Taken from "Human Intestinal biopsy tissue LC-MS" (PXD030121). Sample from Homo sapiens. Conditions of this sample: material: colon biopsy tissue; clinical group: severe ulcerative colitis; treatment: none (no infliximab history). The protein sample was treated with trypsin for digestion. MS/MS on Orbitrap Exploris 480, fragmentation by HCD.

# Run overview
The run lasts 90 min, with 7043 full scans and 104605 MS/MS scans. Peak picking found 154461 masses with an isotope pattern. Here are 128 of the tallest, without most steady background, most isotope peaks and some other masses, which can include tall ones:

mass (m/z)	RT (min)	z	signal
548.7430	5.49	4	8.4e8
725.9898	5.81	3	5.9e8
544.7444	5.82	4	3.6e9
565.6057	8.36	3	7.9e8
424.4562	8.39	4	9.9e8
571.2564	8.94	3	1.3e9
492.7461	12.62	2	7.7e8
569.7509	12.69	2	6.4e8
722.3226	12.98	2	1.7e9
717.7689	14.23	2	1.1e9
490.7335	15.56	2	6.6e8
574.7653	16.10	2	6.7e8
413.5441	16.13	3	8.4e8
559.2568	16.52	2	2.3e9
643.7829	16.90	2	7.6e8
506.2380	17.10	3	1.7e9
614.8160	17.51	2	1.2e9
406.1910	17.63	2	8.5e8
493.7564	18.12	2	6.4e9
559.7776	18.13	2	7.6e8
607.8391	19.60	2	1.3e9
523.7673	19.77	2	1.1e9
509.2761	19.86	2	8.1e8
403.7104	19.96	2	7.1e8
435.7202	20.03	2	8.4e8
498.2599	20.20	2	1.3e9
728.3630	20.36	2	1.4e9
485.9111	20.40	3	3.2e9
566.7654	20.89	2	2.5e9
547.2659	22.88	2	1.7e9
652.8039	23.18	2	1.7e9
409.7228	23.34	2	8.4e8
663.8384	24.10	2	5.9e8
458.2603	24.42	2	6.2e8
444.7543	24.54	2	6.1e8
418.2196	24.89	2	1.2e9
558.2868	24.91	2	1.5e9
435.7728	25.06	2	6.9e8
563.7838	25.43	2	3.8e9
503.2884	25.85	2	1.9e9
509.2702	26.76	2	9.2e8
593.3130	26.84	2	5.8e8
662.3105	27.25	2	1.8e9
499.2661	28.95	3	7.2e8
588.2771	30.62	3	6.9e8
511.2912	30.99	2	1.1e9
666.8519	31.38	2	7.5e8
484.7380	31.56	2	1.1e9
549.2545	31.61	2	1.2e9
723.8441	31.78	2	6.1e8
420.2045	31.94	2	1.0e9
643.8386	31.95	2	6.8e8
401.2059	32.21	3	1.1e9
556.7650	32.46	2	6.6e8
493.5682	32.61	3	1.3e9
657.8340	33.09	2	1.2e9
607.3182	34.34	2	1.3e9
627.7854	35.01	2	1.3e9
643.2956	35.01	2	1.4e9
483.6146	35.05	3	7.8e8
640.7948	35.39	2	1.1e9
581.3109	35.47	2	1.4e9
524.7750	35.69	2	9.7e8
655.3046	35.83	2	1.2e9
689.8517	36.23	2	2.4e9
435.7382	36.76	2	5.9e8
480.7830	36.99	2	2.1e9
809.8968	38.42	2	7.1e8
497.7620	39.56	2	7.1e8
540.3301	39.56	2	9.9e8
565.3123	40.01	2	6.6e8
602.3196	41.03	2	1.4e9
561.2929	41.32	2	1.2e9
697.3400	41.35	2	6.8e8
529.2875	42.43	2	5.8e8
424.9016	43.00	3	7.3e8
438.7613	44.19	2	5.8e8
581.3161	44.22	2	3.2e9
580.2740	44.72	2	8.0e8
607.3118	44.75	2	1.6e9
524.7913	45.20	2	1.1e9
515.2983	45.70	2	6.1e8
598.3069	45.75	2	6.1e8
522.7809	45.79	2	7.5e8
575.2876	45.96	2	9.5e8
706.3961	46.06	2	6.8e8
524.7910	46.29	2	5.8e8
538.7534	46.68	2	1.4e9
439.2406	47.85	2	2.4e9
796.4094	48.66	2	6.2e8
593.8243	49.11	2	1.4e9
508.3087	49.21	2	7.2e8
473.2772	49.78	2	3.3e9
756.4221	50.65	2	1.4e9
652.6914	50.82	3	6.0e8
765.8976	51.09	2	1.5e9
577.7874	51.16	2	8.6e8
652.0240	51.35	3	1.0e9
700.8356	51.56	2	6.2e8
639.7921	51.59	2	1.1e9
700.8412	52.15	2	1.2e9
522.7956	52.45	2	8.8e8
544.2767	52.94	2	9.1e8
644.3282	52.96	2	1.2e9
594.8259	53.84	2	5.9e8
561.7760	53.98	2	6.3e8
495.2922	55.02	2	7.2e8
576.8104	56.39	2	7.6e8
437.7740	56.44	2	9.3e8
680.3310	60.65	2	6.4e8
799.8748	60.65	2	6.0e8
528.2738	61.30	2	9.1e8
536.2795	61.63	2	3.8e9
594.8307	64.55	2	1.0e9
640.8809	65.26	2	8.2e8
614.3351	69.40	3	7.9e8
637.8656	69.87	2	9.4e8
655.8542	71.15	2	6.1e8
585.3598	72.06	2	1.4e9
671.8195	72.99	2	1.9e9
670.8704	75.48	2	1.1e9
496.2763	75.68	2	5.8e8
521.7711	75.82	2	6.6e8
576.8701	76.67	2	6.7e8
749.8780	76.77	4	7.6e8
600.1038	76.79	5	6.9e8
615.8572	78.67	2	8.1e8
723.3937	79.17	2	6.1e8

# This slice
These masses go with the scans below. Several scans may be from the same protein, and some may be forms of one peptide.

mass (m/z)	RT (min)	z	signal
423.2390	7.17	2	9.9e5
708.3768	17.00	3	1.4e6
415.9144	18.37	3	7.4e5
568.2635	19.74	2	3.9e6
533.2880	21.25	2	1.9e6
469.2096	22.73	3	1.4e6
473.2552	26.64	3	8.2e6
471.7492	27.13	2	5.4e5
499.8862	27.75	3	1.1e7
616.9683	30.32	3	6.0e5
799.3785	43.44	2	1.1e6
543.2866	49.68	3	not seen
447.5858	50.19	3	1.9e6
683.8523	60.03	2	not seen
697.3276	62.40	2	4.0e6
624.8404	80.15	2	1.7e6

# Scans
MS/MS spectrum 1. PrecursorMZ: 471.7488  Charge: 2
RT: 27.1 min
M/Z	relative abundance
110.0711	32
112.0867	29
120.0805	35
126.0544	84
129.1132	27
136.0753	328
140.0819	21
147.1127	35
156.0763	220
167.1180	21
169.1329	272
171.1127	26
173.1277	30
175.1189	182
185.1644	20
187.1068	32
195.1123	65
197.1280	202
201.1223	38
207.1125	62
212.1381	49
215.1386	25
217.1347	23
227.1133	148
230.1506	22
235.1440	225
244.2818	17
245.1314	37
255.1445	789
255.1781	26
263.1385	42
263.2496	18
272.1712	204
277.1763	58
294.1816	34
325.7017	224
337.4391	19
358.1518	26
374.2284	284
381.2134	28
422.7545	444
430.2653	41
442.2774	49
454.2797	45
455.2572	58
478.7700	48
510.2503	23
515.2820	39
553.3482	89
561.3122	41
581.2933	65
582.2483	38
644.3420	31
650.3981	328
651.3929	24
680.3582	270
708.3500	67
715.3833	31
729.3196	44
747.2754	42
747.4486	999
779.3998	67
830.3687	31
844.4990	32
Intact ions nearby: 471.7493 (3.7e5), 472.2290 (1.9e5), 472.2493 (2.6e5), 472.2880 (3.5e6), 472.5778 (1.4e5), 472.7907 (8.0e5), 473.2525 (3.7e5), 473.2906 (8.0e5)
Ions assigned: 120.0805 Imm-F; 136.0753 Imm-Y; 147.1127 y1; 235.1440 a2; 245.1314 b2-H2O; 263.1385 b2; 294.1816 y2; 381.2134 y3; 510.2503 y4; 581.2933 y5; 680.3582 y6
Interpretation: YVVAESFK (0.90)

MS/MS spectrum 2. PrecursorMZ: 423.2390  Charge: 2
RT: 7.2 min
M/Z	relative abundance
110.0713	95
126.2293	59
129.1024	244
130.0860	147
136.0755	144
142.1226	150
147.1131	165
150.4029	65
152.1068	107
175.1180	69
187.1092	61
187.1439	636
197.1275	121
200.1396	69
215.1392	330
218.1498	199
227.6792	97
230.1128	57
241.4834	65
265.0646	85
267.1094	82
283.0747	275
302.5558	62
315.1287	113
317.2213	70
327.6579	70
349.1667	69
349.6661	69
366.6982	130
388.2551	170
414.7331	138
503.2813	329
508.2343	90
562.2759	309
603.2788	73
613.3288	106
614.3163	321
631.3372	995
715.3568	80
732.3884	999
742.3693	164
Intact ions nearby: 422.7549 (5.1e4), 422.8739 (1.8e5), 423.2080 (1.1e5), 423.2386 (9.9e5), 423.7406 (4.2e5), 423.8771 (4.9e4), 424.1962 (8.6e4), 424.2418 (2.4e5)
Ions assigned: 129.1024 y1-H2O; 130.0860 y1-NH3; 147.1131 y1; 187.1439 a2; 197.1275 b2-H2O; 200.1396 y2-H2O; 215.1392 b2; 218.1498 y2; 230.1128 int(TQ); 315.1287 int(QDA); 317.2213 y3; 366.6982 y7²⁺; 388.2551 y4; 503.2813 y5; 613.3288 y6-H2O; 614.3163 y6-NH3; 631.3372 y6; 715.3568 y7-NH3; 732.3884 y7
Interpretation: LTQDAVAK (0.99)

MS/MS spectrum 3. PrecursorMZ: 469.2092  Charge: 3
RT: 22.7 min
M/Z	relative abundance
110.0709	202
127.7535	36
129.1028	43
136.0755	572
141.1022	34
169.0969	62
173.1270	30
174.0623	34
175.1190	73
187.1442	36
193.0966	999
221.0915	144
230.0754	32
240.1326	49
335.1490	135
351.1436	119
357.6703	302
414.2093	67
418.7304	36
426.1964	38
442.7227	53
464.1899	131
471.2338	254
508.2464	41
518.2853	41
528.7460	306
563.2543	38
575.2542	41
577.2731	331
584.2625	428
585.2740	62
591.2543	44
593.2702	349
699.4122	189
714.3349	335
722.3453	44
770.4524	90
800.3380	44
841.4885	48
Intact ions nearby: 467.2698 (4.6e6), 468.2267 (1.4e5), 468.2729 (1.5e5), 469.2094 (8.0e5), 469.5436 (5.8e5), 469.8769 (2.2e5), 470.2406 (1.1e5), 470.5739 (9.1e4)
Ions assigned: 110.0709 Imm-H; 136.0755 Imm-Y; 175.1190 y1; 193.0966 a2; 221.0915 b2; 230.0754 int(DGG); 335.1490 y2; 357.6703 y5²⁺; 414.2093 y6²⁺; 442.7227 y7²⁺; 464.1899 y3; 471.2338 y8²⁺; 528.7460 y9²⁺; 577.2731 y4; 584.2625 y10-H2O²⁺; 593.2702 y10²⁺; 714.3349 y5
Interpretation: GYEDGGIHLEC(+57.02)R (0.99)

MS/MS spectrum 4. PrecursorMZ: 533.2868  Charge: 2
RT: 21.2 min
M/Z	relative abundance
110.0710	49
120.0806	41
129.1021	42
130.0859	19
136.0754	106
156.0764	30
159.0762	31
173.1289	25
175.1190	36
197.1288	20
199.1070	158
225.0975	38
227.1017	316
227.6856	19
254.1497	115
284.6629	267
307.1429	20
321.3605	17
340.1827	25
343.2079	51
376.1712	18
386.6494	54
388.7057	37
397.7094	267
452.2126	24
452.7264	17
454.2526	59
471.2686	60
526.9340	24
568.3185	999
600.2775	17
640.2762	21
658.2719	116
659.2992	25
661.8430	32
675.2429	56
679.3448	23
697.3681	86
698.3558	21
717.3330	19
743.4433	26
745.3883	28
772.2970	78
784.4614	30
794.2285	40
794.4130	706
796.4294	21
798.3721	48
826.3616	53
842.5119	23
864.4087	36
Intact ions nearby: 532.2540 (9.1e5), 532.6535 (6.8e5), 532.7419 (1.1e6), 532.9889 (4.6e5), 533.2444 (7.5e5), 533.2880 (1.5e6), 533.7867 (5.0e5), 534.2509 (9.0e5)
Ions assigned: 159.0762 b2; 175.1190 y1; 199.1070 int(PE-CO); 227.1017 int(PE); 254.1497 b3-H2O; 284.6629 y6²⁺; 340.1827 y7-H2O²⁺; 343.2079 y3; 388.7057 y8-H2O²⁺; 397.7094 y8²⁺; 452.2126 int(PEPGA); 454.2526 y9²⁺; 471.2686 y5; 568.3185 y6; 679.3448 y7-H2O; 697.3681 y7; 794.4130 y8
Interpretation: ASLPEPGAPAR (0.99)

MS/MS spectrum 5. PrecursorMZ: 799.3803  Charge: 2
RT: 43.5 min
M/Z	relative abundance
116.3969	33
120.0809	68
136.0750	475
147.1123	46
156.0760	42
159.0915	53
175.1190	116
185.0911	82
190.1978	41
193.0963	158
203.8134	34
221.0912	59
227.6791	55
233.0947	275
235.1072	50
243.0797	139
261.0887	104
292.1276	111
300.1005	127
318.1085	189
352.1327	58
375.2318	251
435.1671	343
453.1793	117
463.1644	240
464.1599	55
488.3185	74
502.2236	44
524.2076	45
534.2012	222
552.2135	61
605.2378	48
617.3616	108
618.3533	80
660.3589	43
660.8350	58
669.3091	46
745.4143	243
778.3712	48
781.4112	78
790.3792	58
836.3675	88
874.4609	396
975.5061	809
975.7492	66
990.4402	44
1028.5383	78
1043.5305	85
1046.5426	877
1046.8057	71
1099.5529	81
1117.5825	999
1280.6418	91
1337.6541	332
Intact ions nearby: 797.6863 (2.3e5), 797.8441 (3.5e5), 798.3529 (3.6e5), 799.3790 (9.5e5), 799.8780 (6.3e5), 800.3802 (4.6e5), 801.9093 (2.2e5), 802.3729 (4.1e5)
Ions assigned: 136.0750 Imm-Y; 175.1190 y1; 193.0963 int(GY-CO); 221.0912 int(GY); 233.0947 a2; 235.1072 int(YA); 243.0797 b2-H2O; 261.0887 b2; 292.1276 int(GYA); 300.1005 b3-H2O; 318.1085 b3; 352.1327 int(MGY); 375.2318 y3; 463.1644 b4-H2O; 488.3185 y4; 534.2012 b5-H2O; 552.2135 b5; 605.2378 b6-H2O; 617.3616 y5; 660.8350 y12-NH3²⁺; 745.4143 y6; 790.3792 parent-H2O²⁺; 874.4609 y7; 975.5061 y8; 1028.5383 y9-H2O; 1046.5426 y9; 1099.5529 y10-H2O; 1117.5825 y10; 1280.6418 y11; 1337.6541 y12
Interpretation: EMGYAATEQEISLR (0.99)

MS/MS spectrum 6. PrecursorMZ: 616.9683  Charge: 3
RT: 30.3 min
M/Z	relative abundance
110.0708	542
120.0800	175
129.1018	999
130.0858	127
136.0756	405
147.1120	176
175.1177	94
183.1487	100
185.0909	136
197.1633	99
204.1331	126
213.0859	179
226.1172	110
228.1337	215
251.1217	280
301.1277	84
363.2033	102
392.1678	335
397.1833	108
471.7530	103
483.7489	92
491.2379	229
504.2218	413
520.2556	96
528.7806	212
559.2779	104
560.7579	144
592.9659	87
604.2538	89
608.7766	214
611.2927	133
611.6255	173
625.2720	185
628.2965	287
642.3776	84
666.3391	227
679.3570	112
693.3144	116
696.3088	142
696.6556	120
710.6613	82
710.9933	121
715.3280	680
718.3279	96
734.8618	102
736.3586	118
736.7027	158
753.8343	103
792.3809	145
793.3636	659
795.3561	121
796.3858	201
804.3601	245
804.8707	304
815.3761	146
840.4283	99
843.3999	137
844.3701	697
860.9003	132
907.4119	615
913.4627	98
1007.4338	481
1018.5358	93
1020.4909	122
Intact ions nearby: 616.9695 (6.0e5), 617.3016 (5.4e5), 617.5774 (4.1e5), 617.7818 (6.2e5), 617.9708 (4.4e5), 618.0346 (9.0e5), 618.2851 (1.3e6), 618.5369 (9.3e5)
Ions assigned: 110.0708 Imm-H; 120.0800 Imm-F; 129.1018 y1-H2O; 130.0858 y1-NH3; 136.0756 Imm-Y; 147.1120 y1; 226.1172 int(PAG); 397.1833 y7²⁺; 471.7530 b8²⁺; 520.2556 b9-NH3²⁺; 528.7806 b9²⁺; 611.2927 parent-NH3³⁺; 611.6255 parent-NH3³⁺+i; 625.2720 y5; 642.3776 b6; 696.3088 y6; 718.3279 y12²⁺; 753.8343 y13²⁺; 793.3636 y7; 795.3561 y14-H2O²⁺; 804.3601 y14²⁺; 860.9003 y15²⁺; 907.4119 y8
Interpretation: KLTALDYHNPAGFNC(+57.02)K (0.90)

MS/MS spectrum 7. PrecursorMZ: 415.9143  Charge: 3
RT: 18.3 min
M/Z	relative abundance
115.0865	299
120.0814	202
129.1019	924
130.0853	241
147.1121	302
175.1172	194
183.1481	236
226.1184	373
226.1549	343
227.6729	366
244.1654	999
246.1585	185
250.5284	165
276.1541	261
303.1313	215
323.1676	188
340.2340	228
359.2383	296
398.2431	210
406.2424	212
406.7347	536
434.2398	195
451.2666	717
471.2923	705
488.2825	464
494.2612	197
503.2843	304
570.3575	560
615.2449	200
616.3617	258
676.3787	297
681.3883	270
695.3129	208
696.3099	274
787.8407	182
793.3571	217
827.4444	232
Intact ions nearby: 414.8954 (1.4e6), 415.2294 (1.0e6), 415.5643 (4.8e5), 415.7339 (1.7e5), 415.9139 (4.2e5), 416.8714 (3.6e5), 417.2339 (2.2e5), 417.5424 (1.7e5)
Ions assigned: 129.1019 y1-H2O; 130.0853 y1-NH3; 147.1121 y1; 226.1549 b2; 244.1654 y2; 398.2431 y8²⁺; 434.2398 b4-NH3; 451.2666 b4; 471.2923 y5; 570.3575 y6; 676.3787 b6; 681.3883 y7-NH3
Interpretation: KPPQPQVGGLPK (0.99)

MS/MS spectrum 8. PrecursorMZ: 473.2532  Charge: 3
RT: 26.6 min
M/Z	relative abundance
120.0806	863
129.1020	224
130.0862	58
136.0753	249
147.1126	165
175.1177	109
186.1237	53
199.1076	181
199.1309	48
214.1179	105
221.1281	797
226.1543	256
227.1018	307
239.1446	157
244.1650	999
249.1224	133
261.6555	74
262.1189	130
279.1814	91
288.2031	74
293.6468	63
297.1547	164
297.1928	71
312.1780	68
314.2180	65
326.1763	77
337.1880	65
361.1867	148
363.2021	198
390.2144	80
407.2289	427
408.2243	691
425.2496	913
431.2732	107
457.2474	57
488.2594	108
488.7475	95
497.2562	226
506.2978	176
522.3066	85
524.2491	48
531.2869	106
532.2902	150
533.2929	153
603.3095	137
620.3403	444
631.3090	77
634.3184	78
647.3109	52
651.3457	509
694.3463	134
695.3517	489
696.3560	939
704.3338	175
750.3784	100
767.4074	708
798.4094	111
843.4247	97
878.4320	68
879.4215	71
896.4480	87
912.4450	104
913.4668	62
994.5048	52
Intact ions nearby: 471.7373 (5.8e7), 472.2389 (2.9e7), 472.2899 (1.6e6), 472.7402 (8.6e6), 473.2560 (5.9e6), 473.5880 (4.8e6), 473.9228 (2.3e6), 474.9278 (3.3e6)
Ions assigned: 120.0806 Imm-F; 129.1020 y1-H2O; 130.0862 y1-NH3; 136.0753 Imm-Y; 147.1126 y1; 186.1237 int(NV-CO); 199.1076 int(PE-CO); 214.1179 int(NV); 226.1543 b2; 227.1018 int(PE); 244.1650 y2; 261.6555 b5²⁺; 262.1189 int(FN); 279.1814 b3-H2O; 297.1547 int(PAQ); 297.1928 b3; 326.1763 b6²⁺; 361.1867 int(FNV); 407.2289 y3; 408.2243 b4-NH3; 425.2496 b4; 488.7475 y8-NH3²⁺; 497.2562 y8²⁺; 506.2978 y4; 522.3066 b5; 524.2491 int(FNVY); 603.3095 y5-NH3; 620.3403 y5; 634.3184 b6-NH3; 651.3457 b6; 750.3784 y6-NH3; 767.4074 y6; 798.4094 b7; 878.4320 y7-H2O; 879.4215 y7-NH3; 896.4480 y7; 912.4450 b8; 994.5048 b9-NH3
Interpretation: KPAQPEFNVYPK (0.99)

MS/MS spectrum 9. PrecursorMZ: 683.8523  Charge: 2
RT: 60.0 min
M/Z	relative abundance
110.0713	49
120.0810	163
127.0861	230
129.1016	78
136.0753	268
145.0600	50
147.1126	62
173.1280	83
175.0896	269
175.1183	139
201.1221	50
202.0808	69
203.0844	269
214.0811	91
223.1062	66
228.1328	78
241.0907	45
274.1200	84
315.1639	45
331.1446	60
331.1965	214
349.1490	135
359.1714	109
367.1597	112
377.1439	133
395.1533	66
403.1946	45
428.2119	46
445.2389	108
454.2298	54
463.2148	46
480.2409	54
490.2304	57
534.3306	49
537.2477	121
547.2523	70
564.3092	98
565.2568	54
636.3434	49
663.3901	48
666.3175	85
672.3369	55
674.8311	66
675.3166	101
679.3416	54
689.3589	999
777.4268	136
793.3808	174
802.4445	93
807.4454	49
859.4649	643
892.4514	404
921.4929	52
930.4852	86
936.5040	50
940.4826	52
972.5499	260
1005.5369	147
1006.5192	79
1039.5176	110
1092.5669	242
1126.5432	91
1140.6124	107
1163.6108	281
Ions assigned: 120.0810 Imm-F; 129.1016 y1-H2O; 136.0753 Imm-Y; 145.0600 b2; 147.1126 y1; 214.0811 b3-H2O; 331.1965 y3; 359.1714 int(PFN); 367.1597 a4; 377.1439 b4-H2O; 395.1533 b4; 428.2119 y4-NH3; 445.2389 y4; 490.2304 b5-H2O; 547.2523 b6-H2O; 565.2568 b6; 672.3369 y6-NH3; 689.3589 y6; 802.4445 y7; 859.4649 y8; 972.5499 y9
Interpretation: GSSYLGIPFNPSK (0.99)

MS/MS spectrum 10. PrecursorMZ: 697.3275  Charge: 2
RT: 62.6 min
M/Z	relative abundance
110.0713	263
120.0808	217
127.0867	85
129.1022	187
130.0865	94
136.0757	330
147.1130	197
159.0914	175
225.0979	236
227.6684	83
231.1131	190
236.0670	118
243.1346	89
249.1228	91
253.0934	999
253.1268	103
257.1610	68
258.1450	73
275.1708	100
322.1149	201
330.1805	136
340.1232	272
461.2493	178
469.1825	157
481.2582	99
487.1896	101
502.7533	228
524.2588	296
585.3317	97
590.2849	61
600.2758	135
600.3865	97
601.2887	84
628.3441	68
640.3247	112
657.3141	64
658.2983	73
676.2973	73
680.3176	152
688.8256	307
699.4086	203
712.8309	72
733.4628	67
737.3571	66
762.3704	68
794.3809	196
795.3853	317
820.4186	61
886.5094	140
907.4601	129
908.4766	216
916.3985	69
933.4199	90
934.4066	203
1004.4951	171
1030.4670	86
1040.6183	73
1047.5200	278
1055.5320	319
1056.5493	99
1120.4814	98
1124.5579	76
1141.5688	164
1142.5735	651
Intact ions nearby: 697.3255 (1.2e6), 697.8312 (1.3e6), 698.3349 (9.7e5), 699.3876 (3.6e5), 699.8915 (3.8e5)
Ions assigned: 110.0713 Imm-H; 120.0808 Imm-F; 129.1022 y1-H2O; 130.0865 y1-NH3; 147.1130 y1; 159.0914 Imm-W; 225.0979 a2; 253.0934 b2; 257.1610 y2-H2O; 258.1450 y2-NH3; 275.1708 y2; 322.1149 b3-H2O; 340.1232 b3; 461.2493 y3; 469.1825 b4-H2O; 487.1896 b4; 590.2849 y4; 600.2758 b5; 688.8256 parent-NH3²⁺; 737.3571 y5; 794.3809 y6; 907.4601 y7; 933.4199 b8; 1124.5579 y9-NH3; 1141.5688 y9
Interpretation: DHSFLGFEWQK (0.99)

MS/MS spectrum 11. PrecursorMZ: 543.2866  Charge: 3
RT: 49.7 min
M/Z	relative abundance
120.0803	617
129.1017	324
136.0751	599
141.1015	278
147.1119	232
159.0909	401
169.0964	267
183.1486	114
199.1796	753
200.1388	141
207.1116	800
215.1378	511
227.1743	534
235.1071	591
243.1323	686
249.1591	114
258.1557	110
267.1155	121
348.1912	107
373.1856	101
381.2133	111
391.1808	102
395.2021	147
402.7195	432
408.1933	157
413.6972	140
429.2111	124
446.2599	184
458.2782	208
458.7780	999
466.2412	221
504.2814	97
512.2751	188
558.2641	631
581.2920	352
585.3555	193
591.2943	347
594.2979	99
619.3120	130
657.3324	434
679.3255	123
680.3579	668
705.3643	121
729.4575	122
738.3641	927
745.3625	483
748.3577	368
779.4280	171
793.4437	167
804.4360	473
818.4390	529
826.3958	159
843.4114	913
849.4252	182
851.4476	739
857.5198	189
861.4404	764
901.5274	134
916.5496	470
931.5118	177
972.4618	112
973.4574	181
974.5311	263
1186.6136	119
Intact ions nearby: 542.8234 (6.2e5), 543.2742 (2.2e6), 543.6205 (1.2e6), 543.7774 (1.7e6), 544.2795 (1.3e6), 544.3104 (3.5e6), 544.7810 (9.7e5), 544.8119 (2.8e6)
Relative to scan 1, this peptide measures about 685.35 Da heavier. Shared peaks include scan 1's y1, y3, y5 and y6.
Ions assigned: 120.0803 Imm-F; 129.1017 y1-H2O; 136.0751 Imm-Y; 147.1119 y1; 381.2133 y3; 466.2412 b8-NH3²⁺; 581.2920 y5; 680.3579 y6; 779.4280 y7; 849.4252 b7; 1186.6136 y10
Interpretation: AQNKPFYVVAESFK (0.90)

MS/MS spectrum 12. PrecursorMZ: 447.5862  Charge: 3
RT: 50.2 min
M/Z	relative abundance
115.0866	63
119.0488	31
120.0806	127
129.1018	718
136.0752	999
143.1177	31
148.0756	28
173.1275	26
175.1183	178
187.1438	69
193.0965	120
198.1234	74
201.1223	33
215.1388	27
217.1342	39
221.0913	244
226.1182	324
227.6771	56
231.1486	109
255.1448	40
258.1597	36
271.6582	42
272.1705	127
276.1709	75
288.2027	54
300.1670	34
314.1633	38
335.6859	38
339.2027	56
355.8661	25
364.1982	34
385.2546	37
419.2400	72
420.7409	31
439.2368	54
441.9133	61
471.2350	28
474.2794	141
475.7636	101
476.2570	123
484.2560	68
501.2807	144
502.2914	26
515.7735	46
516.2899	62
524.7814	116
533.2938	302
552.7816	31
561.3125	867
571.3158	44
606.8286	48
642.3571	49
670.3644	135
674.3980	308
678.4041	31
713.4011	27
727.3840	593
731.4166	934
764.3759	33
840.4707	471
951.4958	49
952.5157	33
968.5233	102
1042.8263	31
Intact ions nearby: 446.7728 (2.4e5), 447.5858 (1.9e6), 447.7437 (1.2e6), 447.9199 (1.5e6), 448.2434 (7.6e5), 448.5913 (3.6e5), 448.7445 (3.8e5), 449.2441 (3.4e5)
Ions assigned: 120.0806 Imm-F; 175.1183 y1; 255.1448 y2-NH3; 258.1597 b2-H2O; 272.1705 y2; 276.1709 b2; 300.1670 y5²⁺; 335.6859 y6²⁺; 339.2027 int(PQL); 355.8661 y10³⁺; 364.1982 y7²⁺; 419.2400 y3; 420.7409 y8²⁺; 441.9133 parent-NH3³⁺; 475.7636 y9-H2O²⁺; 476.2570 y9-NH3²⁺; 484.2560 b4-NH3; 501.2807 b4; 516.2899 y4; 524.7814 y10-NH3²⁺; 533.2938 y10²⁺; 606.8286 y11²⁺; 670.3644 y6; 727.3840 y7; 840.4707 y8; 951.4958 y9-NH3; 968.5233 y9
Interpretation: KFPQLGAT(-18.01)PFPR (0.90)

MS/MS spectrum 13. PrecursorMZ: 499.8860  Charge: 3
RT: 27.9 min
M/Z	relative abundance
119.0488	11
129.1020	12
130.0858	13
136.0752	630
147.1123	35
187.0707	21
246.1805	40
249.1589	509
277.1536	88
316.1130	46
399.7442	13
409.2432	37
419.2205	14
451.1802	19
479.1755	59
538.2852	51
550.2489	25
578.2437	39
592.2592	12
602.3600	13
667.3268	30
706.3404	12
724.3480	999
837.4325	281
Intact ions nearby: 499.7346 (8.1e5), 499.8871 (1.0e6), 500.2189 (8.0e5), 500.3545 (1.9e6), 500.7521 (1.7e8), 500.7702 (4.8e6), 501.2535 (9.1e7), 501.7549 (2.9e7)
Ions assigned: no assignments
Interpretation: DC(+57.02)C(+57.02)FEISAPDKR (0.60)
Probable second peptide in the scan: YLGEEYVK (2+), giving 147.1123 y1; 246.1805 y2; 277.1536 b2; 409.2432 y3; 538.2852 y4; 592.2592 b5; 667.3268 y5; 724.3480 y6; 837.4325 y7

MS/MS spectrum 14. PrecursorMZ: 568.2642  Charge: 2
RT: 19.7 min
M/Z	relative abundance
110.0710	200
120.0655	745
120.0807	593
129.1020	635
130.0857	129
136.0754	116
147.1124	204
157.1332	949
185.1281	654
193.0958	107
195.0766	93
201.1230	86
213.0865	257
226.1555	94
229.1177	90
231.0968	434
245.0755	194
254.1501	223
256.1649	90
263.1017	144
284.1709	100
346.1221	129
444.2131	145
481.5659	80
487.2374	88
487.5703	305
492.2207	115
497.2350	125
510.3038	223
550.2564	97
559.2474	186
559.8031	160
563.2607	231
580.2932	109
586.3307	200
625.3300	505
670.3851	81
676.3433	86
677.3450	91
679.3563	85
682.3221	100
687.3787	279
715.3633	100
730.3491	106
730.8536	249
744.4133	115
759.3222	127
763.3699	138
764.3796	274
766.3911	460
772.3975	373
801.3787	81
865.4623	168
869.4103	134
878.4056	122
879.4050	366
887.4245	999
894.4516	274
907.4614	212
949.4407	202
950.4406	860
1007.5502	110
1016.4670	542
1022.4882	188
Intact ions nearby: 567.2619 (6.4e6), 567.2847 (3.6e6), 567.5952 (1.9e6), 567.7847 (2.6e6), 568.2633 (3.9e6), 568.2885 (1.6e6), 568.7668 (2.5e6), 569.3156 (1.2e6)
Ions assigned: 120.0655 y1; 120.0807 Imm-F; 226.1555 b2; 231.0968 y2-H2O; 346.1221 y3-H2O; 444.2131 b9²⁺; 497.2350 int(PAGGVD); 510.3038 b6; 625.3300 b7; 772.3975 b8; 869.4103 b9-H2O; 887.4245 b9; 1016.4670 b10
Interpretation: KPAGGVDFDET (0.99)

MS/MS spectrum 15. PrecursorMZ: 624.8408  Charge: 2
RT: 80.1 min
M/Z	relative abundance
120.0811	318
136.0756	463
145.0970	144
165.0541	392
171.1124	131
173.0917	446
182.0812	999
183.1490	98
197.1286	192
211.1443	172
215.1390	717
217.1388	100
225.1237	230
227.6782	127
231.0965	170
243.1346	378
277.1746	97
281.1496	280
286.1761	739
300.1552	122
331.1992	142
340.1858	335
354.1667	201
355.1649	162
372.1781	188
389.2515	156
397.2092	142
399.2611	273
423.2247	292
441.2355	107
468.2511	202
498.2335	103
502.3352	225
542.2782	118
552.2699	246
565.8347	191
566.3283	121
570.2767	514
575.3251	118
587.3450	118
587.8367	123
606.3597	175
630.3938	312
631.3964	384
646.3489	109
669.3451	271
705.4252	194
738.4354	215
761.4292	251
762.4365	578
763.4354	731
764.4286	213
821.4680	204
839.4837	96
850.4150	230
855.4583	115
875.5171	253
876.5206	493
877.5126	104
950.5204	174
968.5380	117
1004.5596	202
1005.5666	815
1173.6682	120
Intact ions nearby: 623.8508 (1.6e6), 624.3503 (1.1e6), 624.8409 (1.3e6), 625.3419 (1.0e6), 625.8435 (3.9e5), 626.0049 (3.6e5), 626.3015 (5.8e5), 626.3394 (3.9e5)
Ions assigned: 136.0756 Imm-Y; 145.0970 a2; 173.0917 b2; 182.0812 y1; 281.1496 y2; 286.1761 b3; 340.1858 int(PLE); 399.2611 b4; 441.2355 int(PLET); 570.2767 int(PLETE); 669.3451 int(PLETEV); 738.4354 b7; 821.4680 b8-H2O; 839.4837 b8; 850.4150 y7; 950.5204 b9-H2O; 968.5380 b9
Interpretation: TALLPLETEVY (0.99)

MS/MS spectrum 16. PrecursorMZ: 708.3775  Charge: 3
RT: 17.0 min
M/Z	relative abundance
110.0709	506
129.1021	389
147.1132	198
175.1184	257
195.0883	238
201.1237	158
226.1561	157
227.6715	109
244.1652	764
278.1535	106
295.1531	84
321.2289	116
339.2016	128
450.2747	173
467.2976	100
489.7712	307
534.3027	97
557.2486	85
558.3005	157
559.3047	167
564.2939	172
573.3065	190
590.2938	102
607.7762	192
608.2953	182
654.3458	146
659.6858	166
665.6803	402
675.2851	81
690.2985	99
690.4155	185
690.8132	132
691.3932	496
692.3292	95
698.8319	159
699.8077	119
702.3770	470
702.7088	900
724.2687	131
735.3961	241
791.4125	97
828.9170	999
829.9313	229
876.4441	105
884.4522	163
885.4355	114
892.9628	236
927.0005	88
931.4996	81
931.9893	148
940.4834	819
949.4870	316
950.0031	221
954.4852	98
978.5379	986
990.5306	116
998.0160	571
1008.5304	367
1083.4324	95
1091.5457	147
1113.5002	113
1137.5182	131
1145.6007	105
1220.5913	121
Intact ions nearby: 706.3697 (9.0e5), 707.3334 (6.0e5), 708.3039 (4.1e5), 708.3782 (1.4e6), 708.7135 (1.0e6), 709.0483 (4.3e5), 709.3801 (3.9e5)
Ions assigned: 110.0709 Imm-H; 129.1021 y1-H2O; 147.1132 y1; 201.1237 int(LS); 226.1561 b2; 244.1652 y2; 321.2289 b3-H2O; 339.2016 int(PLQ); 450.2747 b4-NH3; 467.2976 b4; 489.7712 y9²⁺; 558.3005 y10²⁺; 564.2939 b10-H2O²⁺; 573.3065 b10²⁺; 654.3458 y6; 665.6803 y18³⁺; 702.3770 parent-H2O³⁺; 702.7088 parent-NH3³⁺; 735.3961 b13²⁺; 828.9170 y15²⁺; 892.9628 y16²⁺; 931.9893 b17-NH3²⁺; 940.4834 b17²⁺; 949.4870 y17²⁺; 978.5379 y9; 990.5306 b9-H2O; 998.0160 y18²⁺; 1008.5304 b9; 1145.6007 b10
Interpretation: KPLQPDELSHPARPPSEPK (0.99)

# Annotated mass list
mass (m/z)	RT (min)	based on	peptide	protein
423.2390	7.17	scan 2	LTQDAVAK	RTRAF
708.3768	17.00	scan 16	KPLQPDELSHPARPPSEPK	PRAM1
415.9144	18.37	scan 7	KPPQPQVGGLPK	PRAM1
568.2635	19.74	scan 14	KPAGGVDFDET	PAXX
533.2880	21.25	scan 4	ASLPEPGAPAR	PRAM1
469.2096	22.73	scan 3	GYEDGGIHLEC(+57.02)R	BTN3A3 (or a close relative)
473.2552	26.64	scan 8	KPAQPEFNVYPK	PRAM1
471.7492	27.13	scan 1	YVVAESFK	EIF2B1
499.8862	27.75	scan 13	DC(+57.02)C(+57.02)FEISAPDKR (uncertain)	SKAP2, if the peptide is right
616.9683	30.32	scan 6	KLTALDYHNPAGFNC(+57.02)K	RTRAF
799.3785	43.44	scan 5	EMGYAATEQEISLR	BTN3A3
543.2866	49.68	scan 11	AQNKPFYVVAESFK	EIF2B1
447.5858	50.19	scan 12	KFPQLGAT(-18.01)PFPR	PRAM1
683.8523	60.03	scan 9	GSSYLGIPFNPSK	PGGT1B
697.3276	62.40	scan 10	DHSFLGFEWQK	SKAP2
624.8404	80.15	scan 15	TALLPLETEVY	PRAM1

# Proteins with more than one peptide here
- Scans 1 and 11: 2 peptides of Translation initiation factor eIF2B subunit alpha (EIF2B1, Q14232). These scans cover residues 221-234 of its 305 residues.
- Scans 2 and 6: 2 peptides of RNA transcription, translation and transport factor protein (RTRAF, Q9Y224). These scans cover residues 5-20 and 164-171 of its 244 residues.
- Scans 3 and 5: 2 peptides of Butyrophilin subfamily 3 member A3 (BTN3A3, O00478). These scans cover residues 156-167 and 292-305 of its 584 residues. 1 of the peptides could also come from a close relative.
- Scans 4, 7, 8, 12, 15 and 16: 6 peptides of PML-RARA-regulated adapter molecule 1 (PRAM1, Q96QH2). These scans cover residues 130-141, 155-184, 215-238 and 642-652 of its 670 residues.